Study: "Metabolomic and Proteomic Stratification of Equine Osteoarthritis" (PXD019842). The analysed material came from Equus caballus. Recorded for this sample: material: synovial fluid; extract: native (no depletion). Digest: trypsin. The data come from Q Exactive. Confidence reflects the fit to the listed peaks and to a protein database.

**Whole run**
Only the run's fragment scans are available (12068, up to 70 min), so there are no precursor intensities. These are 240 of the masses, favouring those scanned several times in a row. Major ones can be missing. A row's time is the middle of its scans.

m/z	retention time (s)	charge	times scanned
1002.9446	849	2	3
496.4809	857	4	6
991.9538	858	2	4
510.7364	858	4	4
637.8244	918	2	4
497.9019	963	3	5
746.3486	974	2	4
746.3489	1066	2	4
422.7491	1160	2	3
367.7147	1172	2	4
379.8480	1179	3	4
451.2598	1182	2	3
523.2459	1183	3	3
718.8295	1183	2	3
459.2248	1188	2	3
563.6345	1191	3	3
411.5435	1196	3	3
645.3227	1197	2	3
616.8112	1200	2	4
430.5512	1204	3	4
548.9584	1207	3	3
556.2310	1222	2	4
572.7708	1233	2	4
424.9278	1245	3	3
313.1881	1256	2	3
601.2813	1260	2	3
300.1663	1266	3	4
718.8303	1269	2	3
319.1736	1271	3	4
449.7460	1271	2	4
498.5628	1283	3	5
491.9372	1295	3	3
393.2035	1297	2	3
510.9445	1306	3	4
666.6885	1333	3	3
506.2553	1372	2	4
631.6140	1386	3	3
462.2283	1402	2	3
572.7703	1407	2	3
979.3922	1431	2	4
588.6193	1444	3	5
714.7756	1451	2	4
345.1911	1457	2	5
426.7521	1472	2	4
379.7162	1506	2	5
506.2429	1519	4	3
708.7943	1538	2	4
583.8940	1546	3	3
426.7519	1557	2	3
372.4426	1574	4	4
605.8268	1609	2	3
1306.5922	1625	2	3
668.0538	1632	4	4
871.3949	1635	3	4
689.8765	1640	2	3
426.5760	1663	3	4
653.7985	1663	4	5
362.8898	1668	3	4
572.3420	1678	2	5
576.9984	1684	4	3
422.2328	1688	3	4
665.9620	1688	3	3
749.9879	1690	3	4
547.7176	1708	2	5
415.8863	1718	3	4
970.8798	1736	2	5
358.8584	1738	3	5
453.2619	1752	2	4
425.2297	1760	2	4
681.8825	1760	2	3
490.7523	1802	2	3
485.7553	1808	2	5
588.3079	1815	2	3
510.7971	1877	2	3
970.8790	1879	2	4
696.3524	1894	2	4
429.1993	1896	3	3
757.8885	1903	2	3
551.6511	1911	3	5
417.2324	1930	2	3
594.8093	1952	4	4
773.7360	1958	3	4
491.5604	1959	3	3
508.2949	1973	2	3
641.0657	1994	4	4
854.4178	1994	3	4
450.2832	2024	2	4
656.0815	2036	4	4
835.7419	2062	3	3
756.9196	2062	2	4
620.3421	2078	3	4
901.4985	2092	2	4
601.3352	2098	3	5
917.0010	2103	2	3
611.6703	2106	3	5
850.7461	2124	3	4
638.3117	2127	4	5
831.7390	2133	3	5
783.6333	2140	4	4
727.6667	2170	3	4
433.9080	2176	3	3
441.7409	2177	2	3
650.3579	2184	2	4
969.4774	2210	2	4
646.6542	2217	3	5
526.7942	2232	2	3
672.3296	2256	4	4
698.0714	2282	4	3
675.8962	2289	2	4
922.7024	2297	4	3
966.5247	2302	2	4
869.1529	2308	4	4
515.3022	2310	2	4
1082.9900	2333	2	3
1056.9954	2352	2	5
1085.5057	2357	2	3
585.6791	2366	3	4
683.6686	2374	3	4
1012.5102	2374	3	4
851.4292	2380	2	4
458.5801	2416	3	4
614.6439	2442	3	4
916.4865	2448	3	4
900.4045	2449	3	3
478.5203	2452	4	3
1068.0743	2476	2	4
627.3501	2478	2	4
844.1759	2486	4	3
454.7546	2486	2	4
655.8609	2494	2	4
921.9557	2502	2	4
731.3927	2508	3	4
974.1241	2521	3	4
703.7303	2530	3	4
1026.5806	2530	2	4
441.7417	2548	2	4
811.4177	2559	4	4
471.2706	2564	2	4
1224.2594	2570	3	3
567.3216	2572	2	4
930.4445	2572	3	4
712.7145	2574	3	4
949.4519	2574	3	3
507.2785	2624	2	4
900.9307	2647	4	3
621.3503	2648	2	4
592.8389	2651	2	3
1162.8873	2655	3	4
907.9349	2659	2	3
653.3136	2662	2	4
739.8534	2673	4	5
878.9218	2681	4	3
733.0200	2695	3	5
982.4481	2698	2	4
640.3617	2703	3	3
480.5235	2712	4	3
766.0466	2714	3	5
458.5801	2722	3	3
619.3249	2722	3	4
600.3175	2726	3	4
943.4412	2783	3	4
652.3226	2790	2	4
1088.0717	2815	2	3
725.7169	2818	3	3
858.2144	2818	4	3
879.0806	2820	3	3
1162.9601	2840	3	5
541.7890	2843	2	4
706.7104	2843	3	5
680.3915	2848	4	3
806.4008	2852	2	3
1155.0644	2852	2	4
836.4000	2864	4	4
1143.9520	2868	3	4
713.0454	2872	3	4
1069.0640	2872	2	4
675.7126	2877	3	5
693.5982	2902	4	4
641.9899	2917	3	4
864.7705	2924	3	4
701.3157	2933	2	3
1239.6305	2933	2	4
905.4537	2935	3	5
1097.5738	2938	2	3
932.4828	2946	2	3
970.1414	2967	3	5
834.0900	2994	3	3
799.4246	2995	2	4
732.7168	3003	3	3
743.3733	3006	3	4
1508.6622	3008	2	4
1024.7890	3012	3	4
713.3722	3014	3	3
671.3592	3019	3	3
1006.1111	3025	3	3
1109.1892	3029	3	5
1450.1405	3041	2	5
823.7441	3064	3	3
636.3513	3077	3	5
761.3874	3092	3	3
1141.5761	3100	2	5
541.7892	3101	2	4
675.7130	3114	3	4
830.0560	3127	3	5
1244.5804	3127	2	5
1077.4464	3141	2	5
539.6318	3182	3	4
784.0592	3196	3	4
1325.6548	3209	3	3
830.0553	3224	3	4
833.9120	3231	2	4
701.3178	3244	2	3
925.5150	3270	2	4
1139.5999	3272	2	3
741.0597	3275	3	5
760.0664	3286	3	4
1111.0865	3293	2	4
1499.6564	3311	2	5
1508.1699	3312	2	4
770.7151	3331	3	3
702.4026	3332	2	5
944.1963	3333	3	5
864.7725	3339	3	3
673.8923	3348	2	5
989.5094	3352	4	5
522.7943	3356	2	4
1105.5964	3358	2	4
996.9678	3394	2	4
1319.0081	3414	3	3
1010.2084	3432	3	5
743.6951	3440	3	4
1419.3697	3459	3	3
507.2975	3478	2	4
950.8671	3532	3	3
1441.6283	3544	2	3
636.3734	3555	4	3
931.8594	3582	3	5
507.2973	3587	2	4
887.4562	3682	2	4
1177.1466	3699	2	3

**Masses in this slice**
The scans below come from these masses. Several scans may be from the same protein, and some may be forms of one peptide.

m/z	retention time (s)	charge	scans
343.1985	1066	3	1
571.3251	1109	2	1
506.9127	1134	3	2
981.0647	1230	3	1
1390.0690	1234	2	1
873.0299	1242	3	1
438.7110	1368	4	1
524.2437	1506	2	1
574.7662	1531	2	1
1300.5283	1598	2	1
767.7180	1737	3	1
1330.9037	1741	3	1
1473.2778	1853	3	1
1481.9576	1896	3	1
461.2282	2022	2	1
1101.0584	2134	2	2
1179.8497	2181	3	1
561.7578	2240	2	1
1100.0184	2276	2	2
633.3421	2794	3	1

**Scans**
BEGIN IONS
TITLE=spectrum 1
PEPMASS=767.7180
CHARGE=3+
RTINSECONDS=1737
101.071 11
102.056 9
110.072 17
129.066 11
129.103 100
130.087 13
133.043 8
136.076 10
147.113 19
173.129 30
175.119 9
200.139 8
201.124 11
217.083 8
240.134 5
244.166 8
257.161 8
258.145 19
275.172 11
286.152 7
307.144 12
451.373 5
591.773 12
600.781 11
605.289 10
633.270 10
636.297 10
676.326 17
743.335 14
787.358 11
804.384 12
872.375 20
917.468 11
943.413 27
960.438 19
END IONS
Putative IDs:
- ERQEAEEAKEALLQASQDQK (prob. 0.99)
Source protein: Moesin (MSN, A0A3Q2HM18)
Ion assignments: 147.113 (y1) | 275.172 (y2) | 605.289 (y5) | 676.326 (y6) | 804.384 (y7) | 917.468 (y8) | 286.152 (b2) | 743.335 (b6) | 872.375 (b7) | 943.413 (b8) | 600.781 (b10^2) | 636.297 (b11^2) | 129.103 (y1-H2O) | 130.087 (y1-NH3) | 257.161 (y2-H2O) | 258.145 (y2-NH3) | 787.358 (y7-NH3) | 591.773 (b10-H2O^2) | 102.056 (a1) | 200.139 (int AK) | 101.071 (immonium Q)

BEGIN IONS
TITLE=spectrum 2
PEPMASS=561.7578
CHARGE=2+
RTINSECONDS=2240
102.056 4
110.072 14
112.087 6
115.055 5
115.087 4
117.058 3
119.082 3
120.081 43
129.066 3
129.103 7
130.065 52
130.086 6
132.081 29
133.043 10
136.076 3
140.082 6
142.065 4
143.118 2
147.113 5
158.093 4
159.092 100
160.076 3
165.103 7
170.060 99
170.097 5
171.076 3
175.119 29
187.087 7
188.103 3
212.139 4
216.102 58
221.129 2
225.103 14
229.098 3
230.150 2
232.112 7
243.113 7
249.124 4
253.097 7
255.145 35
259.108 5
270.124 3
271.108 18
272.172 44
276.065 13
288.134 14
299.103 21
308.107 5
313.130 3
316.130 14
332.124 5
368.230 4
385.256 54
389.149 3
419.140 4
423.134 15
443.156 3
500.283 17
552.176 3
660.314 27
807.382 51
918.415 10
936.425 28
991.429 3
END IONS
Putative IDs:
- WEFC[Carbamidomethyl]DIPR (prob. 0.99)
Source protein: Plasminogen (PLG, A0A9L0SQ87)
Ion assignments: 175.119 (y1) | 272.172 (y2) | 385.256 (y3) | 500.283 (y4) | 660.314 (y5) | 807.382 (y6) | 936.425 (y7) | 316.130 (b2) | 158.093 (y1-NH3) | 255.145 (y2-NH3) | 368.230 (y3-NH3) | 918.415 (y7-H2O) | 288.134 (a2) | 276.065 (int C[Carbamidomethyl]D) | 308.107 (int FC[Carbamidomethyl]) | 389.149 (int C[Carbamidomethyl]DI) | 423.134 (int FC[Carbamidomethyl]D) | 552.176 (int EFC[Carbamidomethyl]D) | 102.056 (immonium E) | 112.087 (immonium R-NH3) | 120.081 (immonium F) | 133.043 (immonium C(cam)) | 159.092 (immonium W)

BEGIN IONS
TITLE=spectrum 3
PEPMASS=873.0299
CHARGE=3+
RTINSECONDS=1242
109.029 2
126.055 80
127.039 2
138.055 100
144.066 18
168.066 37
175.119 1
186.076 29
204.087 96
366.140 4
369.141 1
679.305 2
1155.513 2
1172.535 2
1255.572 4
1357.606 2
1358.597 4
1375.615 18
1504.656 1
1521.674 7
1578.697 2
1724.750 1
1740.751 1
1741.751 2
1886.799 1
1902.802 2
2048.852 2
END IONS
Putative IDs: no reliable match

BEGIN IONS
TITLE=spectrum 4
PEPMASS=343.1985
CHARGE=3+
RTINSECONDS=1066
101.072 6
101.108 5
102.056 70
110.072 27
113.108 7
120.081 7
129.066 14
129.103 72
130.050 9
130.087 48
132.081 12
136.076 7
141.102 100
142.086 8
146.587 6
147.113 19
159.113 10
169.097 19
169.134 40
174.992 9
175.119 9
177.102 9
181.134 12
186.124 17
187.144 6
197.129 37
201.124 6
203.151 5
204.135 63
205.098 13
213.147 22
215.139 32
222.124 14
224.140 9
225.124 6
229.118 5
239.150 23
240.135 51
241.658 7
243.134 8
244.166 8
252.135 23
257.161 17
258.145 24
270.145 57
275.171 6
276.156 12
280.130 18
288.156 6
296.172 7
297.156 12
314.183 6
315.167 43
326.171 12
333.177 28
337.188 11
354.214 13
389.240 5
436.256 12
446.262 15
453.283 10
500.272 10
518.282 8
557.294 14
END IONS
Putative IDs:
- KQPVEIE[Carbamidomethyl]K (prob. 0.35)
- KQPVE[Carbamidomethyl]IEK (prob. 0.15)
- [Carbamidomethyl]-KQPVEIEK (prob. 0.10)
- K[Carbamidomethyl]QPVEIEK (prob. 0.10)
- anything else (prob. 0.30)
The peaks do not settle the modification site.
Source protein: Haptoglobin (LOC100067869, F6XWM5), if the peptide is right
Ion assignments for the leading candidate: 147.113 (y1) | 333.177 (y2) | 446.262 (y3) | 288.156 (y4^2) | 257.161 (b2) | 354.214 (b3) | 453.283 (b4) | 129.103 (y1-H2O) | 130.087 (y1-NH3) | 315.167 (y2-H2O) | 557.294 (y4-H2O) | 239.150 (b2-H2O) | 240.135 (b2-NH3) | 120.081 (b2-H2O^2) | 169.097 (b3-NH3^2) | 436.256 (b4-NH3) | 101.108 (a1) | 326.171 (int PVE) | 101.072 (immonium Q) | 102.056 (immonium E)

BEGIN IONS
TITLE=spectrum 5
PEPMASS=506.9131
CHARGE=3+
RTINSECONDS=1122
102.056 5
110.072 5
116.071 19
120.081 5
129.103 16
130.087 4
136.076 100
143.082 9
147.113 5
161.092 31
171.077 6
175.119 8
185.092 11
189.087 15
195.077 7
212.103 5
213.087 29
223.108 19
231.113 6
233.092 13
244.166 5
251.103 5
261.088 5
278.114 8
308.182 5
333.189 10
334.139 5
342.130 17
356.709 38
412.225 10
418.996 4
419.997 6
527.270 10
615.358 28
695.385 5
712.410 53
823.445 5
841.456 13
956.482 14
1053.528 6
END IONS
Putative IDs:
- TSYNPDEPPK[Carbamidomethyl]TGR (prob. 0.75)
- anything else (prob. 0.25)
Source protein: Fibrinogen gamma chain (FGG, F6W2Y1), if the peptide is right
Ion assignments: 175.119 (y1) | 333.189 (y3) | 615.358 (y5) | 308.182 (y5^2) | 712.410 (y6) | 356.709 (y6^2) | 841.456 (y7) | 956.482 (y8) | 1053.528 (y9) | 527.270 (y9^2) | 189.087 (b2) | 695.385 (y6-NH3) | 823.445 (y7-H2O) | 412.225 (y7-H2O^2) | 171.077 (b2-H2O) | 334.139 (b3-H2O) | 161.092 (a2) | 185.092 (int PD-CO) | 212.103 (int NP) | 213.087 (int PD) | 223.108 (int SY-CO) | 233.092 (int SY-H2O) | 251.103 (int SY) | 278.114 (int YN) | 342.130 (int PDE) | 102.056 (immonium E) | 136.076 (immonium Y)

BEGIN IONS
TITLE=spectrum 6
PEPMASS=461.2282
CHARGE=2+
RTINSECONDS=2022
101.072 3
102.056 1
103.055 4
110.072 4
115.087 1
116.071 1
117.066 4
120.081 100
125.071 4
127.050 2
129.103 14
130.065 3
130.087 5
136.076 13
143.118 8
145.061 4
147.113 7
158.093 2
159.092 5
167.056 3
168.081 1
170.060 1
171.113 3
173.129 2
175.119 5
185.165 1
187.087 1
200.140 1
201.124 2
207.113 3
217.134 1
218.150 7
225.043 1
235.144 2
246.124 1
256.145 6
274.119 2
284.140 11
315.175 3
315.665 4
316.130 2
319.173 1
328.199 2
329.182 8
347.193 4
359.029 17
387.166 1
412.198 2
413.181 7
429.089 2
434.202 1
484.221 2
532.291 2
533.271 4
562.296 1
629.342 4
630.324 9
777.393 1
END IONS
Putative IDs:
- GSFPWQ[Deamidated]AK (prob. 0.98)
Source protein: Haptoglobin (LOC100067869, F6XWM5)
Ion assignments: 147.113 (y1) | 218.150 (y2) | 347.193 (y3) | 533.271 (y4) | 630.324 (y5) | 315.665 (y5^2) | 777.393 (y6) | 145.061 (b2) | 129.103 (y1-H2O) | 130.087 (y1-NH3) | 200.140 (y2-H2O) | 201.124 (y2-NH3) | 329.182 (y3-H2O) | 127.050 (b2-H2O) | 274.119 (b3-H2O) | 117.066 (a2) | 256.145 (int PW-CO) | 284.140 (int PW) | 316.130 (int WQ[Deamidated]) | 387.166 (int WQ[Deamidated]A) | 413.181 (int PWQ[Deamidated]) | 484.221 (int PWQ[Deamidated]A) | 120.081 (immonium F) | 159.092 (immonium W)

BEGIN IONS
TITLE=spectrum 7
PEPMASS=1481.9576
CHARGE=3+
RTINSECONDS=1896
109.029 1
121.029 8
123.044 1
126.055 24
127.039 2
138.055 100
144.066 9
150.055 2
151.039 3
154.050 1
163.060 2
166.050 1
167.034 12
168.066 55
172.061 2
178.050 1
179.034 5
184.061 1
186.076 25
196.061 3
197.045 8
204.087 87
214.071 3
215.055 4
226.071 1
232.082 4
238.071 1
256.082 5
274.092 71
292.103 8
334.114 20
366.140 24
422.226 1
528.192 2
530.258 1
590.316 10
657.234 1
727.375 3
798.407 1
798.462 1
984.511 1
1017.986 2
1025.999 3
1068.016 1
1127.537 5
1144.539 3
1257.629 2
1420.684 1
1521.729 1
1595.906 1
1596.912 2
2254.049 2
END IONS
Putative IDs:
- SSLNQTYIC[Carbamidomethyl]SVAHPASSTK plus an N-glycan near 2393 Da; its composition is open (prob. 0.90)
Source protein: Immunoglobulin heavy constant mu (IGHM, H9GZQ9)
Ion assignments: 422.226 (y4) | 590.316 (y6) | 727.375 (y7) | 798.407 (y8) | 984.511 (y10) | 1144.539 (y11) | 1257.629 (y12) | 1420.684 (y13) | 1521.729 (y14) | 530.258 (b5) | 138.055 (ox HexNAc fragment) | 144.066 (ox HexNAc fragment) | 168.066 (ox HexNAc-2H2O) | 186.076 (ox HexNAc-H2O) | 204.087 (ox HexNAc) | 274.092 (ox NeuAc-H2O) | 292.103 (ox NeuAc) | 366.140 (ox HexHexNAc) | 528.192 (ox Hex2HexNAc) | 657.234 (ox HexHexNAcNeuAc) | 1025.999 (Y0^2) | 2254.049 (Y1)

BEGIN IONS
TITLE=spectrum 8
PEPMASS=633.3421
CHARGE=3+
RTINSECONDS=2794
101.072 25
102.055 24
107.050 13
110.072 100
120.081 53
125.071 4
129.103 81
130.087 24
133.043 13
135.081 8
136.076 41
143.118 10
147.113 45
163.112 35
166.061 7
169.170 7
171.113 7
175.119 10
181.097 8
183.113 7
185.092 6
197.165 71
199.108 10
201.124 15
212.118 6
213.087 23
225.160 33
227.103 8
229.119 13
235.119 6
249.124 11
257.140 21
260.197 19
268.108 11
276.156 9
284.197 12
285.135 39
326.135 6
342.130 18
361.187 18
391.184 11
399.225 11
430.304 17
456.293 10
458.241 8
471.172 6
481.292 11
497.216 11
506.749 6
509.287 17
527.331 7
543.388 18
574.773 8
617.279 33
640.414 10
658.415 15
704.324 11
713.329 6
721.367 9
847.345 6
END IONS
Putative IDs:
- [Delta:H(2)C(2)]-VVFHPDYQEVDIGLIK (prob. 0.85)
- anything else (prob. 0.15)
Source protein: Haptoglobin (LOC100067869, F6XWM5)
Ion assignments: 147.113 (y1) | 260.197 (y2) | 430.304 (y4) | 543.388 (y5) | 658.415 (y6) | 225.160 (b2) | 509.287 (b4) | 721.367 (b6) | 361.187 (b6^2) | 506.749 (b8^2) | 129.103 (y1-H2O) | 130.087 (y1-NH3) | 197.165 (a2) | 481.292 (a4) | 143.118 (int IG-CO) | 171.113 (int IG) | 185.092 (int PD-CO) | 201.124 (int EV-CO) | 213.087 (int PD) | 229.119 (int EV) | 235.119 (int HP) | 257.140 (int FH-CO) | 284.197 (int IGL) | 285.135 (int FH) | 399.225 (int DIGL) | 497.216 (int FHPD) | 101.072 (immonium Q) | 102.055 (immonium E) | 110.072 (immonium H) | 120.081 (immonium F) | 136.076 (immonium Y)

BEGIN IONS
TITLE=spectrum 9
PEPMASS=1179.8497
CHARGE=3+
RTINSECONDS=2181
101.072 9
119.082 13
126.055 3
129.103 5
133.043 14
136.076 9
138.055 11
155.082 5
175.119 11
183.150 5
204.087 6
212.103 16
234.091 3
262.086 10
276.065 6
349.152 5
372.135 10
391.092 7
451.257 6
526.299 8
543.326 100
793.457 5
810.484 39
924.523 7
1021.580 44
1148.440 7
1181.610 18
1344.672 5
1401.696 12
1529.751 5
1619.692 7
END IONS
Putative IDs:
- TC[Carbamidomethyl]QEN[Deamidated]GRWDGQTAIC[Carbamidomethyl]DDGAGYC[Carbamidomethyl]PNPGIPLGTR (prob. 0.85)
- anything else (prob. 0.15)
Source protein: Complement factor B (CFB, A0A3Q2IDD2)
Ion assignments: 175.119 (y1) | 543.326 (y5) | 810.484 (y8) | 924.523 (y9) | 1021.580 (y10) | 1181.610 (y11) | 1344.672 (y12) | 1401.696 (y13) | 1529.751 (y15) | 262.086 (b2) | 1148.440 (b9) | 526.299 (y5-NH3) | 793.457 (y8-NH3) | 372.135 (b3-H2O) | 234.091 (a2) | 155.082 (int PG) | 212.103 (int PN) | 276.065 (int C[Carbamidomethyl]D) | 349.152 (int GAGY) | 391.092 (int C[Carbamidomethyl]DD) | 101.072 (immonium Q) | 133.043 (immonium C(cam)) | 136.076 (immonium Y)

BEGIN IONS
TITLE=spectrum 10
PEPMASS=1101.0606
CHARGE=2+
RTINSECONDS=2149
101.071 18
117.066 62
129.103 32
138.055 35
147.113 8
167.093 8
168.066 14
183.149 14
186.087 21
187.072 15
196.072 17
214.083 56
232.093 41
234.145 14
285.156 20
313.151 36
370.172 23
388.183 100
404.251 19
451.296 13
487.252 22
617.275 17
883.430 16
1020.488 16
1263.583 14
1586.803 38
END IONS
Putative IDs:
- [Carbamidomethyl]-SSVGVQPILNEHTFC[Carbamidomethyl]AGLSK (prob. 0.75)
- anything else (prob. 0.25)
Source protein: Haptoglobin (LOC100067869, F6XWM5), if the peptide is right
Ion assignments: 147.113 (y1) | 234.145 (y2) | 404.251 (y4) | 883.430 (y8) | 1020.488 (y9) | 1263.583 (y11) | 1586.803 (y14) | 232.093 (b2) | 388.183 (b4) | 487.252 (b5) | 129.103 (y1-H2O) | 214.083 (b2-H2O) | 313.151 (b3-H2O) | 370.172 (b4-H2O) | 117.066 (a1) | 285.156 (int GVQ) | 101.071 (immonium Q)

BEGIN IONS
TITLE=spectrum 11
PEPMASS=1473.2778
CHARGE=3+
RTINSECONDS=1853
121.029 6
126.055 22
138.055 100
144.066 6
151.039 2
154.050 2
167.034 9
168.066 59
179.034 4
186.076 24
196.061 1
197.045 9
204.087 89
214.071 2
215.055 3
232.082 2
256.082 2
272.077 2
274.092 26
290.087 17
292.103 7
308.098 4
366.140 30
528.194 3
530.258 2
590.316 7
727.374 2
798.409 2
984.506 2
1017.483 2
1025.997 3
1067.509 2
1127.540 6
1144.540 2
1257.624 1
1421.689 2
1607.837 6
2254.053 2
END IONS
Putative IDs:
- SSLNQTYIC[Carbamidomethyl]SVAHPASSTK, glycosylated (about 2367 Da of glycan, composition uncertain) (prob. 0.90)
Source protein: Immunoglobulin heavy constant mu (IGHM, H9GZQ9)
Ion assignments: 590.316 (y6) | 727.374 (y7) | 798.409 (y8) | 984.506 (y10) | 1144.540 (y11) | 1257.624 (y12) | 530.258 (b5) | 138.055 (ox HexNAc fragment) | 144.066 (ox HexNAc fragment) | 168.066 (ox HexNAc-2H2O) | 186.076 (ox HexNAc-H2O) | 204.087 (ox HexNAc) | 274.092 (ox NeuAc-H2O) | 292.103 (ox NeuAc) | 366.140 (ox HexHexNAc) | 528.194 (ox Hex2HexNAc) | 1025.997 (Y0^2) | 1127.540 (Y1^2) | 2254.053 (Y1)

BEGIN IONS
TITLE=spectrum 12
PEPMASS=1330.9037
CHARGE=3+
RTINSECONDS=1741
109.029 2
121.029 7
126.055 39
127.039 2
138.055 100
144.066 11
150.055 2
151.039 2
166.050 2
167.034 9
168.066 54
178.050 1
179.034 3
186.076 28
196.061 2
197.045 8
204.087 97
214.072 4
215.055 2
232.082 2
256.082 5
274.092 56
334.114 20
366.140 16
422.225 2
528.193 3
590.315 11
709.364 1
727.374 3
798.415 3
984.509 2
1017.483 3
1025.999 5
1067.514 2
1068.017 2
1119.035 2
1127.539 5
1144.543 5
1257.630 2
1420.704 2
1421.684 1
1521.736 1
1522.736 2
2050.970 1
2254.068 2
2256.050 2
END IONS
Putative IDs:
- SSLNQTYIC[Carbamidomethyl]SVAHPASSTK carrying about 1940 Da of N-glycan of unsettled composition (prob. 0.90)
Source protein: Immunoglobulin heavy constant mu (IGHM, H9GZQ9)
Ion assignments: 422.225 (y4) | 590.315 (y6) | 727.374 (y7) | 798.415 (y8) | 984.509 (y10) | 1144.543 (y11) | 1257.630 (y12) | 1521.736 (y14) | 709.364 (y7-H2O) | 138.055 (ox HexNAc fragment) | 144.066 (ox HexNAc fragment) | 168.066 (ox HexNAc-2H2O) | 186.076 (ox HexNAc-H2O) | 204.087 (ox HexNAc) | 366.140 (ox HexHexNAc) | 528.193 (ox Hex2HexNAc) | 1025.999 (Y0^2) | 1127.539 (Y1^2) | 2254.068 (Y1) | 1522.736 (y14 isotope)

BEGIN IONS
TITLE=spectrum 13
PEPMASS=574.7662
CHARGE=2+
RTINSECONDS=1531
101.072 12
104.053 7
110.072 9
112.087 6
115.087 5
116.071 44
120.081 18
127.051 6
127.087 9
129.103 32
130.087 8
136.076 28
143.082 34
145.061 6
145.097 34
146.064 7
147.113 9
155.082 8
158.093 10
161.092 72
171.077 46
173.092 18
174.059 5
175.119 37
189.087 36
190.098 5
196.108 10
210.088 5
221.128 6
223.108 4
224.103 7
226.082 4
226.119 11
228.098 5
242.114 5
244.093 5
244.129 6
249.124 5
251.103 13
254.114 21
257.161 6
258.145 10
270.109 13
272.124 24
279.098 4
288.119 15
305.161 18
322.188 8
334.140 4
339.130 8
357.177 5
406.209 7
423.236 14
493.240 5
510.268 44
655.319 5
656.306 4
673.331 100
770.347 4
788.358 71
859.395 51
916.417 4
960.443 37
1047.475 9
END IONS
Putative IDs:
- TSTADYSTFR (prob. 0.99)
Source protein: Fibrinogen gamma chain (FGG, F6W2Y1)
Ion assignments: 175.119 (y1) | 322.188 (y2) | 423.236 (y3) | 510.268 (y4) | 673.331 (y5) | 788.358 (y6) | 859.395 (y7) | 960.443 (y8) | 1047.475 (y9) | 189.087 (b2) | 158.093 (y1-NH3) | 305.161 (y2-NH3) | 406.209 (y3-NH3) | 493.240 (y4-NH3) | 655.319 (y5-H2O) | 656.306 (y5-NH3) | 770.347 (y6-H2O) | 171.077 (b2-H2O) | 272.124 (b3-H2O) | 161.092 (a2) | 145.097 (int TA-CO) | 155.082 (int TA-H2O) | 173.092 (int TA) | 221.128 (int TF-CO) | 223.108 (int YS-CO) | 249.124 (int TF) | 251.103 (int YS) | 270.109 (int TAD-H2O) | 279.098 (int DY) | 288.119 (int TAD) | 112.087 (immonium R-NH3) | 120.081 (immonium F) | 136.076 (immonium Y)

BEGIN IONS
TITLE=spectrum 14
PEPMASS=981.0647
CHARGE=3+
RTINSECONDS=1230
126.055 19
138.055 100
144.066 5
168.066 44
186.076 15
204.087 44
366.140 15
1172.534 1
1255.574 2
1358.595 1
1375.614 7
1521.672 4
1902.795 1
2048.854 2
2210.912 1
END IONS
Putative IDs: unassigned

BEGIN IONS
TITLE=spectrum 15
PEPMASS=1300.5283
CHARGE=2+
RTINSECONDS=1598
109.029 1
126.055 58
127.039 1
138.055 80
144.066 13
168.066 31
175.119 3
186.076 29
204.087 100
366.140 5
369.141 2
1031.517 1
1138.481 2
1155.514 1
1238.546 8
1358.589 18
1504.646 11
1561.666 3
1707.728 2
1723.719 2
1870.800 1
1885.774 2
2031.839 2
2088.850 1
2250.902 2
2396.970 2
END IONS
Putative IDs: none found

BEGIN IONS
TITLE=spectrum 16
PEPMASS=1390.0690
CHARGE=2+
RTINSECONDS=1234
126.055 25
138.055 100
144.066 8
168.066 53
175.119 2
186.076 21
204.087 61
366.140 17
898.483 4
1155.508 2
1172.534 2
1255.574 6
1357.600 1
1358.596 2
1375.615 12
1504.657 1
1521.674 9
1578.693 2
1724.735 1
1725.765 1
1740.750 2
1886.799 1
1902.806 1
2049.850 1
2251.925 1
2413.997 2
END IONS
Putative IDs: none found

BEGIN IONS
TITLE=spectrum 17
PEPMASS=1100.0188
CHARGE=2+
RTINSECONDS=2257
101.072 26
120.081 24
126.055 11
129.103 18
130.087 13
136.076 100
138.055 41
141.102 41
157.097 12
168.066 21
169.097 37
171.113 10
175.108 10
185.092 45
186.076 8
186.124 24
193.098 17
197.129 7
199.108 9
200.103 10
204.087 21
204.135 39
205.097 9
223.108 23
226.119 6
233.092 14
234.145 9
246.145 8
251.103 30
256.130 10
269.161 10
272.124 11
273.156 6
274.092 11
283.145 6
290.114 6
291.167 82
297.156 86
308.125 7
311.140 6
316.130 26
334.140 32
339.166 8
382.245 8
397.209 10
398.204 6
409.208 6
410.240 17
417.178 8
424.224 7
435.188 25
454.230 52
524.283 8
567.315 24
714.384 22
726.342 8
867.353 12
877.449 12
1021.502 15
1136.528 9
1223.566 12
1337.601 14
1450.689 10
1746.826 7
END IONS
Putative IDs: no peptide assigned

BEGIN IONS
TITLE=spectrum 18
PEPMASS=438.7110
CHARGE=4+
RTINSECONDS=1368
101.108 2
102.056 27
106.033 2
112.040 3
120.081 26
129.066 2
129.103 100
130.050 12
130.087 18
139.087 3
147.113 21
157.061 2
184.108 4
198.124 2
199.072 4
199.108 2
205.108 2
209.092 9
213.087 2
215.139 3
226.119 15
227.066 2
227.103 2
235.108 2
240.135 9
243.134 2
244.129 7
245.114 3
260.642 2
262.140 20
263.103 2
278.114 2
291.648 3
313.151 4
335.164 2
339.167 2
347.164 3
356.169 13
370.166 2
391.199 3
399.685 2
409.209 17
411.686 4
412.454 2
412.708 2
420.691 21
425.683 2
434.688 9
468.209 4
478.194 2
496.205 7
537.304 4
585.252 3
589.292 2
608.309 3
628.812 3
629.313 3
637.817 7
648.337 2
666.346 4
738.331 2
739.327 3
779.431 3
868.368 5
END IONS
Putative IDs: not identified

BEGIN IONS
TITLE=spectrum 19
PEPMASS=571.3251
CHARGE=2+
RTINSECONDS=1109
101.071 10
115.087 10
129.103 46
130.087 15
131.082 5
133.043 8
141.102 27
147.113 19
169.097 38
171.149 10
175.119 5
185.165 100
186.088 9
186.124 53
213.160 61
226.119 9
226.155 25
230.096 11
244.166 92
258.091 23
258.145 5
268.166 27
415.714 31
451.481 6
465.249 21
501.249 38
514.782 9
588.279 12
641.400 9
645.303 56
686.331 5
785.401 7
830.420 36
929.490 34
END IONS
Putative IDs:
- IVVK[Carbamidomethyl]GSPC[Carbamidomethyl]PK (prob. 0.90)
Source protein: Immunoglobulin heavy constant mu (IGHM, H9GZQ9)
Ion assignments: 147.113 (y1) | 244.166 (y2) | 501.249 (y4) | 588.279 (y5) | 645.303 (y6) | 830.420 (y7) | 415.714 (y7^2) | 929.490 (y8) | 465.249 (y8^2) | 514.782 (y9^2) | 213.160 (b2) | 641.400 (b6) | 129.103 (y1-H2O) | 130.087 (y1-NH3) | 226.155 (y2-H2O) | 185.165 (a2) | 230.096 (int PC[Carbamidomethyl]-CO) | 258.091 (int PC[Carbamidomethyl]) | 133.043 (immonium C(cam))

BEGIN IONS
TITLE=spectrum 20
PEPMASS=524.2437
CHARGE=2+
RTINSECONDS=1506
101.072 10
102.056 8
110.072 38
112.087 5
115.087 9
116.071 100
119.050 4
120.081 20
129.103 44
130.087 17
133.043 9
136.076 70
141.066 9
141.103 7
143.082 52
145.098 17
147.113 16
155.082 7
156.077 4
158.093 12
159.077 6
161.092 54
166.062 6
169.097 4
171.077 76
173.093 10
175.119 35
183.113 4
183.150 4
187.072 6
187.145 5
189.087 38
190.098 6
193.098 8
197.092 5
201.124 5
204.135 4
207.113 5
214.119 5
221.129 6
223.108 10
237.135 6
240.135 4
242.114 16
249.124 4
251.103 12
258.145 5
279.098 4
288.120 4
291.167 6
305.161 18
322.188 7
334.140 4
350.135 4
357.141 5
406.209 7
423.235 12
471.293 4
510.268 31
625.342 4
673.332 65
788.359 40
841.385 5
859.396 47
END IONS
Against scan 13, the neutral mass is about 101.05 Da lighter. Recurring here: that scan's y1, y2, y3, y4, y5, y6 and y7.
Putative IDs:
- STADYSTFR (prob. 0.99)
Source protein: Fibrinogen gamma chain (FGG, F6W2Y1)
Ion assignments: 175.119 (y1) | 322.188 (y2) | 423.235 (y3) | 510.268 (y4) | 673.332 (y5) | 788.359 (y6) | 859.396 (y7) | 189.087 (b2) | 158.093 (y1-NH3) | 305.161 (y2-NH3) | 406.209 (y3-NH3) | 841.385 (y7-H2O) | 171.077 (b2-H2O) | 242.114 (b3-H2O) | 357.141 (b4-H2O) | 161.092 (a2) | 145.098 (int TA-CO) | 155.082 (int TA-H2O) | 159.077 (int AD-CO) | 173.093 (int TA) | 187.072 (int AD) | 221.129 (int TF-CO) | 223.108 (int YS-CO) | 249.124 (int TF) | 251.103 (int YS) | 279.098 (int DY) | 288.120 (int TAD) | 350.135 (int ADY) | 112.087 (immonium R-NH3) | 120.081 (immonium F) | 136.076 (immonium Y)

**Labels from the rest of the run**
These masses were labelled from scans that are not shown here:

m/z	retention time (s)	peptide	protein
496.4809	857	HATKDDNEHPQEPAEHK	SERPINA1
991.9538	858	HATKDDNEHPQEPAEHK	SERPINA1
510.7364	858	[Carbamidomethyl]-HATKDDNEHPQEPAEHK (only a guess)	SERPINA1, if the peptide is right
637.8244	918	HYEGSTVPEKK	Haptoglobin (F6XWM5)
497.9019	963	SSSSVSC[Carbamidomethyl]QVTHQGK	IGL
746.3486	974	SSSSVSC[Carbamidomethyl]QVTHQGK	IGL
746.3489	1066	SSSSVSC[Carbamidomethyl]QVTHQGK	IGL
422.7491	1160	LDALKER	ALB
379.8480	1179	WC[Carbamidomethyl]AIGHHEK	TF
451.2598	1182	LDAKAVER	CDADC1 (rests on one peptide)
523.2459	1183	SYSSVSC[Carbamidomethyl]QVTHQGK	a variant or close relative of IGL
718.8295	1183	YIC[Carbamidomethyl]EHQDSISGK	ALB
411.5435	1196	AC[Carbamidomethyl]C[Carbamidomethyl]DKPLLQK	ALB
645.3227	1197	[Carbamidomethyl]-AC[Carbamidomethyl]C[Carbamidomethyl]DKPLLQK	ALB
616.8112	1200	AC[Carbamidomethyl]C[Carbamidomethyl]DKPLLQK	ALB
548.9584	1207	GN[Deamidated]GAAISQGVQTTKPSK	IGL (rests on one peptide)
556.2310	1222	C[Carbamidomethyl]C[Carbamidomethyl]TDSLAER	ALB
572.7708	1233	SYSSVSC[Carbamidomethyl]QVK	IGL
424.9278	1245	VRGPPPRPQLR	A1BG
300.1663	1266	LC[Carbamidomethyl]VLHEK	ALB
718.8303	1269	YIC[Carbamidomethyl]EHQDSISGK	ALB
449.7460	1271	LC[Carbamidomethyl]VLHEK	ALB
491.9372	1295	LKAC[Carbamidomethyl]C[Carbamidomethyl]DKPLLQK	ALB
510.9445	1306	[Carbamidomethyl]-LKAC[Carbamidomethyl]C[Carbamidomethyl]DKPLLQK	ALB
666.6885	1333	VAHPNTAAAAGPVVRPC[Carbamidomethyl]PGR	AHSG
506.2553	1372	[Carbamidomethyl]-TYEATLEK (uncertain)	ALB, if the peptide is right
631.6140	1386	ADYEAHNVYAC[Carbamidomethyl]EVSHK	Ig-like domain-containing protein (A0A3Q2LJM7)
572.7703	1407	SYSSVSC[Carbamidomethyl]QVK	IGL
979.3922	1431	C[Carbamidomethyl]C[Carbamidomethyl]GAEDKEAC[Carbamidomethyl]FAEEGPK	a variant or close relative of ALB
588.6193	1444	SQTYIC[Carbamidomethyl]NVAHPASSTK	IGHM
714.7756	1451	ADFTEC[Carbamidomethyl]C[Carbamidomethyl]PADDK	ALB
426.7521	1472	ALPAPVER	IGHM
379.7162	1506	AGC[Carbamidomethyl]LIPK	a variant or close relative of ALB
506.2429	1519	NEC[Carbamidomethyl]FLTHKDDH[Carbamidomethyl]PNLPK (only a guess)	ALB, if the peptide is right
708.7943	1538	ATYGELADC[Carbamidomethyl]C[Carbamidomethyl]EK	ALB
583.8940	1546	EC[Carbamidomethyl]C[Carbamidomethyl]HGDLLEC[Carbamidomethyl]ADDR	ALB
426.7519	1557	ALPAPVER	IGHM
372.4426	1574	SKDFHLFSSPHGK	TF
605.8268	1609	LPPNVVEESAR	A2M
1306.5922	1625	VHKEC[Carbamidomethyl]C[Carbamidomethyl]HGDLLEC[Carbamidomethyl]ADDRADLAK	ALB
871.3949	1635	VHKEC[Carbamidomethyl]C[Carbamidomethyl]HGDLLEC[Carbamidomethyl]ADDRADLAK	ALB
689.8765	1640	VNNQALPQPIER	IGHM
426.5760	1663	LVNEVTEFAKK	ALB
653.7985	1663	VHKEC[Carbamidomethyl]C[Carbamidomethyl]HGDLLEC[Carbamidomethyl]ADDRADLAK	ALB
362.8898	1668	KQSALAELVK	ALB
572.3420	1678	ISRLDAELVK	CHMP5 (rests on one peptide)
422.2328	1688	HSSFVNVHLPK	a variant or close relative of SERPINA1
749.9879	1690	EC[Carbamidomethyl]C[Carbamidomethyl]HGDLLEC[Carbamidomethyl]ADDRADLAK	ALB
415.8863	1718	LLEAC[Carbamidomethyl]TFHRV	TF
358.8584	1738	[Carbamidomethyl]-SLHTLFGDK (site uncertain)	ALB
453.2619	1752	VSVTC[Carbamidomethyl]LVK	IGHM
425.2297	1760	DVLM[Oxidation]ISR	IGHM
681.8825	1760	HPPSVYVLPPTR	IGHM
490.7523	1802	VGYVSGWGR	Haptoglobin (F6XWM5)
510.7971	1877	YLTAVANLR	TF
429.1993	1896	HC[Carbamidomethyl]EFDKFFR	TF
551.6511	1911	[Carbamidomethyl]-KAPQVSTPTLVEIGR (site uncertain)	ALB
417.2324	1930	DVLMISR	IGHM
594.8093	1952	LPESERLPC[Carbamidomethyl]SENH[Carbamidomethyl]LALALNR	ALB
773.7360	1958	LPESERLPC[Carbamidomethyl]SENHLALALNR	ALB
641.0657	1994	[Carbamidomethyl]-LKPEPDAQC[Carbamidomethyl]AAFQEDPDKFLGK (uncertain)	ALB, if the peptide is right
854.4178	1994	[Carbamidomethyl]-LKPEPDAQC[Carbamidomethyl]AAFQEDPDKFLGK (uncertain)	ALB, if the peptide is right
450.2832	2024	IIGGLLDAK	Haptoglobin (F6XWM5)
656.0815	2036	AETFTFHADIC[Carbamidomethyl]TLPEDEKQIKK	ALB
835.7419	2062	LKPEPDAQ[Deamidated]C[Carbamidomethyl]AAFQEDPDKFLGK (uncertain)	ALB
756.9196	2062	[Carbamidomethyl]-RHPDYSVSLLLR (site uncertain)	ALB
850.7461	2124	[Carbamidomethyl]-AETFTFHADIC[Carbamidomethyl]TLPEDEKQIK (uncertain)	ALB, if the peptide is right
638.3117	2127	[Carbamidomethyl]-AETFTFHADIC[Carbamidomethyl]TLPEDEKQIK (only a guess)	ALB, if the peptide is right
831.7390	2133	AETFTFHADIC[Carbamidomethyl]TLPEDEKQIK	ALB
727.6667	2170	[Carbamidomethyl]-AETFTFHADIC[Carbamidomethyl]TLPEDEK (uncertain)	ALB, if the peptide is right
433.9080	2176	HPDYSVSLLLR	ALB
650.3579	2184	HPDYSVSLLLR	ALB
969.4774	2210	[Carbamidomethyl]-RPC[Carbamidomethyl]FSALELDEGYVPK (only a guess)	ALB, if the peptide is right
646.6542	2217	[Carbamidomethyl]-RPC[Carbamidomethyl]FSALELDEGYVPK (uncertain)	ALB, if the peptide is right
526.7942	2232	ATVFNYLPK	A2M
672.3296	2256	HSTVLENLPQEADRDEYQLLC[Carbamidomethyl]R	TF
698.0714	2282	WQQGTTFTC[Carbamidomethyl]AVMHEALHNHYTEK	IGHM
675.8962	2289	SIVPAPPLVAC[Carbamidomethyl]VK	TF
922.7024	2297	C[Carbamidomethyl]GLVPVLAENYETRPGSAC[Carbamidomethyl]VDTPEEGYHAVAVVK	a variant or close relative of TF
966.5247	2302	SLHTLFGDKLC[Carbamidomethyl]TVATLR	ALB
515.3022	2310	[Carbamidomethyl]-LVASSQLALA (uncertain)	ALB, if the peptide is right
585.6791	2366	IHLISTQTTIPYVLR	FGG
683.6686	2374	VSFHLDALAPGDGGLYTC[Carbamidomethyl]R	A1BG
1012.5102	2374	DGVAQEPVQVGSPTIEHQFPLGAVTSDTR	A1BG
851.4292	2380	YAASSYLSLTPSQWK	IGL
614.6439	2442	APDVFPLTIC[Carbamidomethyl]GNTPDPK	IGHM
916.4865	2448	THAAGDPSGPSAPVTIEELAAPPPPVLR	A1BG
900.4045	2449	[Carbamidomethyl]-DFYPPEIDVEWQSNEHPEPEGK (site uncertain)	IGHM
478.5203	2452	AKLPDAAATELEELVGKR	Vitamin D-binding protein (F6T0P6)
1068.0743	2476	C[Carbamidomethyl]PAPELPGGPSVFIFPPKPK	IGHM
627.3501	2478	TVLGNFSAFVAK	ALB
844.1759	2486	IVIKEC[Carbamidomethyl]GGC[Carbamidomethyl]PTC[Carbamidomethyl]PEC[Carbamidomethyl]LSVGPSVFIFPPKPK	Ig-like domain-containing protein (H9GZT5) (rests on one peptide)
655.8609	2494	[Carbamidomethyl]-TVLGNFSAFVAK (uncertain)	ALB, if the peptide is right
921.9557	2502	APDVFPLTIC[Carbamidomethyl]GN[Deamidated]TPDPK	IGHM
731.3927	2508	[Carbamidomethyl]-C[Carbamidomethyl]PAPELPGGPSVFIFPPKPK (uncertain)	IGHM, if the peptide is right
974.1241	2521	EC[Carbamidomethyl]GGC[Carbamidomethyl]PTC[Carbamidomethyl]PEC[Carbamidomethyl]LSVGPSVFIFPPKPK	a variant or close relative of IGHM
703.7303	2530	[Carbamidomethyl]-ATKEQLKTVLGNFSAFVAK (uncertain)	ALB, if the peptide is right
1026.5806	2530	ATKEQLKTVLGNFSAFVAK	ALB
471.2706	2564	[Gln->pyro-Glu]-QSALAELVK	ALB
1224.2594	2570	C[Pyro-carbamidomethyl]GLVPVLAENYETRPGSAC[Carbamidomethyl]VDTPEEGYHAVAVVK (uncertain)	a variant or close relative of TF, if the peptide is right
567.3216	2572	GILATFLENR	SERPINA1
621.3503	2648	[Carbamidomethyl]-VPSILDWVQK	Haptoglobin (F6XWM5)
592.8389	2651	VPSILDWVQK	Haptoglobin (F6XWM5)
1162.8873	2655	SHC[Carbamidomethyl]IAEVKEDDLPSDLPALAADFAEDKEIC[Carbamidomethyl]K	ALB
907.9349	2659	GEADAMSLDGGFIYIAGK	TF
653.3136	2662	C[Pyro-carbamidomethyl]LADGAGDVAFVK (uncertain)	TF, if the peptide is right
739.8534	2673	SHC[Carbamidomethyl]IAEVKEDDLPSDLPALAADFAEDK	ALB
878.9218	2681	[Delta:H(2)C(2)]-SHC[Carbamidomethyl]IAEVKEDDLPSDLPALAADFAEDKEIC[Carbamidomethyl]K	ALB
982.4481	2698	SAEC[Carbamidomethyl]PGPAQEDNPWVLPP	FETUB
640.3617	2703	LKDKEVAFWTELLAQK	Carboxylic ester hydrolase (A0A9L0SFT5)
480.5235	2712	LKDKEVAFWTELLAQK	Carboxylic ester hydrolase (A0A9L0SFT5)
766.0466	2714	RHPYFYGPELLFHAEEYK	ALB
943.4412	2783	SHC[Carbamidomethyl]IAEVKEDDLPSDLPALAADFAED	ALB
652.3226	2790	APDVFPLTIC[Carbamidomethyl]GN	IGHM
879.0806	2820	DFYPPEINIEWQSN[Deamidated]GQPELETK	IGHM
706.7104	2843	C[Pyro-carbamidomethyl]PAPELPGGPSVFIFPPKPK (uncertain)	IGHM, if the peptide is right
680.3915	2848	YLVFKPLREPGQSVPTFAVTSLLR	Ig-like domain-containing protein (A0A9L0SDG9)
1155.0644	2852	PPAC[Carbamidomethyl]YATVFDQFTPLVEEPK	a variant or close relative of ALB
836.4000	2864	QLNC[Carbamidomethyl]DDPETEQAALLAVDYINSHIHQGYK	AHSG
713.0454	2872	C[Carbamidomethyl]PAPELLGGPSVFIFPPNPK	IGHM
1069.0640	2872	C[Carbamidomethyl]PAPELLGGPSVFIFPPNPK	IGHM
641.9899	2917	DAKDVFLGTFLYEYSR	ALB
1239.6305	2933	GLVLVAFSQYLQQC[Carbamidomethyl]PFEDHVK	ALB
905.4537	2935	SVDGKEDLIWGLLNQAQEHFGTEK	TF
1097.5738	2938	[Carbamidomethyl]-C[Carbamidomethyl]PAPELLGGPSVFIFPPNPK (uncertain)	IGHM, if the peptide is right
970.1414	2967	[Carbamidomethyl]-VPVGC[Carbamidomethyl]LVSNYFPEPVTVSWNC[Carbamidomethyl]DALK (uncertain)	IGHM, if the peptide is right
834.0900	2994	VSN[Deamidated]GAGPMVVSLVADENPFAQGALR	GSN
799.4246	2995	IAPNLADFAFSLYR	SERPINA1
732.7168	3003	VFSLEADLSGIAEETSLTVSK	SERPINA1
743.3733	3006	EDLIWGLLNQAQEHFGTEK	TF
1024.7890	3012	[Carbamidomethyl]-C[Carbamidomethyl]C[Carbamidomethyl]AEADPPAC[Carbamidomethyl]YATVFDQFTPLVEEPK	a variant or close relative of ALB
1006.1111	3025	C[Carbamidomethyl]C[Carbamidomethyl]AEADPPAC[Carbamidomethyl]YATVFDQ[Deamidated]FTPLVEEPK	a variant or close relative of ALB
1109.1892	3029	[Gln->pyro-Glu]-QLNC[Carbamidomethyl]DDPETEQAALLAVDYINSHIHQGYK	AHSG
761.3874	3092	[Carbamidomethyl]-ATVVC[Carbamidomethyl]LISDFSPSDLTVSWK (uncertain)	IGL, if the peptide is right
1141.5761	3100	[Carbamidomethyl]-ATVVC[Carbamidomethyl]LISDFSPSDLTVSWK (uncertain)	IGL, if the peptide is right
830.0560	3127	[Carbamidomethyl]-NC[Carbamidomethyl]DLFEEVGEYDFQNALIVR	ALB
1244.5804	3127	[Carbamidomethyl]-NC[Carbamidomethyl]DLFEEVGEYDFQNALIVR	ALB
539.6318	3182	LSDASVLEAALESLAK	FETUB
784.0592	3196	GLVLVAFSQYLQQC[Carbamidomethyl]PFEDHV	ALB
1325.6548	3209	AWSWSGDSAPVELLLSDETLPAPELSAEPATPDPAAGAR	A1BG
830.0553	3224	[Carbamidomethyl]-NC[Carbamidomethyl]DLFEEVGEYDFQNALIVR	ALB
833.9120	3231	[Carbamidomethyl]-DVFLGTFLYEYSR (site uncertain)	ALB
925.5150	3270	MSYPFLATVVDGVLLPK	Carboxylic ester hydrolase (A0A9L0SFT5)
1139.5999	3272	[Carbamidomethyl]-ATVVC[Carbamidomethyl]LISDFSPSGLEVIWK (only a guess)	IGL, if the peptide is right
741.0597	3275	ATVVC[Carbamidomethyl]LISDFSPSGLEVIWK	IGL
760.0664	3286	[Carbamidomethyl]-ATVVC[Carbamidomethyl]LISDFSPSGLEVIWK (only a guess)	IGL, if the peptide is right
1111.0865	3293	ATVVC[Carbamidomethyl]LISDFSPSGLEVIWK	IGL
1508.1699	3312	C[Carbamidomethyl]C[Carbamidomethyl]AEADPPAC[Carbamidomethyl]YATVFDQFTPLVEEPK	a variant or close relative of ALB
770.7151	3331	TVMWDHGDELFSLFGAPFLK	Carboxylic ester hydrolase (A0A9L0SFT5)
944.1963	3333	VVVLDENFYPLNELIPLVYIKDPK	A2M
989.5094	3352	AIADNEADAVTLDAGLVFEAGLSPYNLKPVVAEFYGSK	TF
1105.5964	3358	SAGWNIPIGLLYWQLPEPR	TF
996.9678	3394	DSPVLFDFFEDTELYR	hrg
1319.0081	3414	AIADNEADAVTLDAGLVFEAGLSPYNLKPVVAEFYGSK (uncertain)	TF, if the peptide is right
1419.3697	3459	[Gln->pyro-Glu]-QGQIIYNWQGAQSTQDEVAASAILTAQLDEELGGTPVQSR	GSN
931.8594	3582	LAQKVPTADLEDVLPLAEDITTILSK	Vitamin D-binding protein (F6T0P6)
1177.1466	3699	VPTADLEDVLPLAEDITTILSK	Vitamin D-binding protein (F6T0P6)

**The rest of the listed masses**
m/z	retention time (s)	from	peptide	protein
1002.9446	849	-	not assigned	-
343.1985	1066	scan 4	KQPVEIE[Carbamidomethyl]K (only a guess)	Haptoglobin (F6XWM5), if the peptide is right
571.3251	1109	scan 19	IVVK[Carbamidomethyl]GSPC[Carbamidomethyl]PK	IGHM
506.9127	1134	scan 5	TSYNPDEPPK[Carbamidomethyl]TGR (uncertain)	FGG, if the peptide is right
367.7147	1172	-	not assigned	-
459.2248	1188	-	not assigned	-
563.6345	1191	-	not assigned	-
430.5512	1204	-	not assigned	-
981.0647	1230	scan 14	not assigned	-
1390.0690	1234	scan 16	not assigned	-
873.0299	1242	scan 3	not assigned	-
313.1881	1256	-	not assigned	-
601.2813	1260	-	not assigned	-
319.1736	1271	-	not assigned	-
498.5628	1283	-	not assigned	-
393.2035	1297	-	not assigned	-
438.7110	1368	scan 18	not assigned	-
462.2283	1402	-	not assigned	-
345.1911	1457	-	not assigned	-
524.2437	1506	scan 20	STADYSTFR	FGG
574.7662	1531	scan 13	TSTADYSTFR	FGG
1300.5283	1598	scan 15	not assigned	-
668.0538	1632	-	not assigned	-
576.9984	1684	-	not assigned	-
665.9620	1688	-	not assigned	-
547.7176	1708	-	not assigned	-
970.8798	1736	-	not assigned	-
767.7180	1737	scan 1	ERQEAEEAKEALLQASQDQK	MSN
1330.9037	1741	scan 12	SSLNQTYIC[Carbamidomethyl]SVAHPASSTK carrying about 1940 Da of N-glycan of unsettled composition	IGHM
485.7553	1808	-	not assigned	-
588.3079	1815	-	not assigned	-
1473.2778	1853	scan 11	SSLNQTYIC[Carbamidomethyl]SVAHPASSTK with an N-glycan of about 2367 Da, composition not settled	IGHM
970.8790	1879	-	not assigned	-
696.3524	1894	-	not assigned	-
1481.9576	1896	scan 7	SSLNQTYIC[Carbamidomethyl]SVAHPASSTK plus an N-glycan near 2393 Da; its composition is open	IGHM
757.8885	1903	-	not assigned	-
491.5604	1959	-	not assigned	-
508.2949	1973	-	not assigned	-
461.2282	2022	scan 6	GSFPWQ[Deamidated]AK	Haptoglobin (F6XWM5)
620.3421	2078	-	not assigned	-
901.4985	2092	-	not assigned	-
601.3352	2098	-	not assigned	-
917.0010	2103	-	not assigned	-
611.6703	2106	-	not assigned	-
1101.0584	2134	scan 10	[Carbamidomethyl]-SSVGVQPILNEHTFC[Carbamidomethyl]AGLSK (uncertain)	Haptoglobin (F6XWM5), if the peptide is right
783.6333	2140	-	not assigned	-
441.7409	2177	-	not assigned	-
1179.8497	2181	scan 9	TC[Carbamidomethyl]QEN[Deamidated]GRWDGQTAIC[Carbamidomethyl]DDGAGYC[Carbamidomethyl]PNPGIPLGTR	CFB
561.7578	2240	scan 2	WEFC[Carbamidomethyl]DIPR	PLG
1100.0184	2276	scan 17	not assigned	-
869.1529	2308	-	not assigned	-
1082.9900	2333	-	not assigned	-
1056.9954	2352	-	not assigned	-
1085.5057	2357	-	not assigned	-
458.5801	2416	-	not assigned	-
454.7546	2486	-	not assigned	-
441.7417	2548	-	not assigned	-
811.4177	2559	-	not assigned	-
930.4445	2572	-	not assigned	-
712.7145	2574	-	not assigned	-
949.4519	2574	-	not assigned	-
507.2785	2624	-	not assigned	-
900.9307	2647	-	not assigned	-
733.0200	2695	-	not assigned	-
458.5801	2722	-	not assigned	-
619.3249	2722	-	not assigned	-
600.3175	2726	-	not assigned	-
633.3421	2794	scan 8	[Delta:H(2)C(2)]-VVFHPDYQEVDIGLIK	Haptoglobin (F6XWM5)
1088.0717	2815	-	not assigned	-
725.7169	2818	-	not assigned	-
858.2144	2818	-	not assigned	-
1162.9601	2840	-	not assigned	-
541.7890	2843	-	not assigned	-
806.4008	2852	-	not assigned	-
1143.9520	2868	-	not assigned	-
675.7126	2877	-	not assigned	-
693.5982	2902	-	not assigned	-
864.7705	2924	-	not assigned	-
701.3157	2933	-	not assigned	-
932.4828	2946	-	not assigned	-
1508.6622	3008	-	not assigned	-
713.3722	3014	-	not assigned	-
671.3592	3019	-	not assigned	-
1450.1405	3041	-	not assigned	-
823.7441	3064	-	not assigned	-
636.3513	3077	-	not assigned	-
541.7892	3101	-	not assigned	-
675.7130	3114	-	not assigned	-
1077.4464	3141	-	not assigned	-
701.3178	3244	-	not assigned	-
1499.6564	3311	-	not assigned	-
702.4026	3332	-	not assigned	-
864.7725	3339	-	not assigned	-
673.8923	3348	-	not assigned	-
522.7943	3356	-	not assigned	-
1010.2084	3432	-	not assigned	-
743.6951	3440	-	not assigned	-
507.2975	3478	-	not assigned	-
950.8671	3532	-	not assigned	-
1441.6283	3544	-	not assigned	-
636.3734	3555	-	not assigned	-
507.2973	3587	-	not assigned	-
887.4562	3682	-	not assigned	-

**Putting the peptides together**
- Scans 6 and 8: 2 peptides of Haptoglobin (LOC100067869, F6XWM5). These scans cover residues 131-138 and 196-211 of its 366 residues. Scans 4 and 10 may belong here too.
- Scans 7, 11, 12 and 19: 2 peptides of Immunoglobulin heavy constant mu (IGHM, H9GZQ9). These scans cover residues 203-221 and 226-235 of its 525 residues.
- Scans 13 and 20: 2 peptides of Fibrinogen gamma chain (FGG, F6W2Y1). These scans cover residues 290-299 of its 444 residues. Scan 5 may belong here too.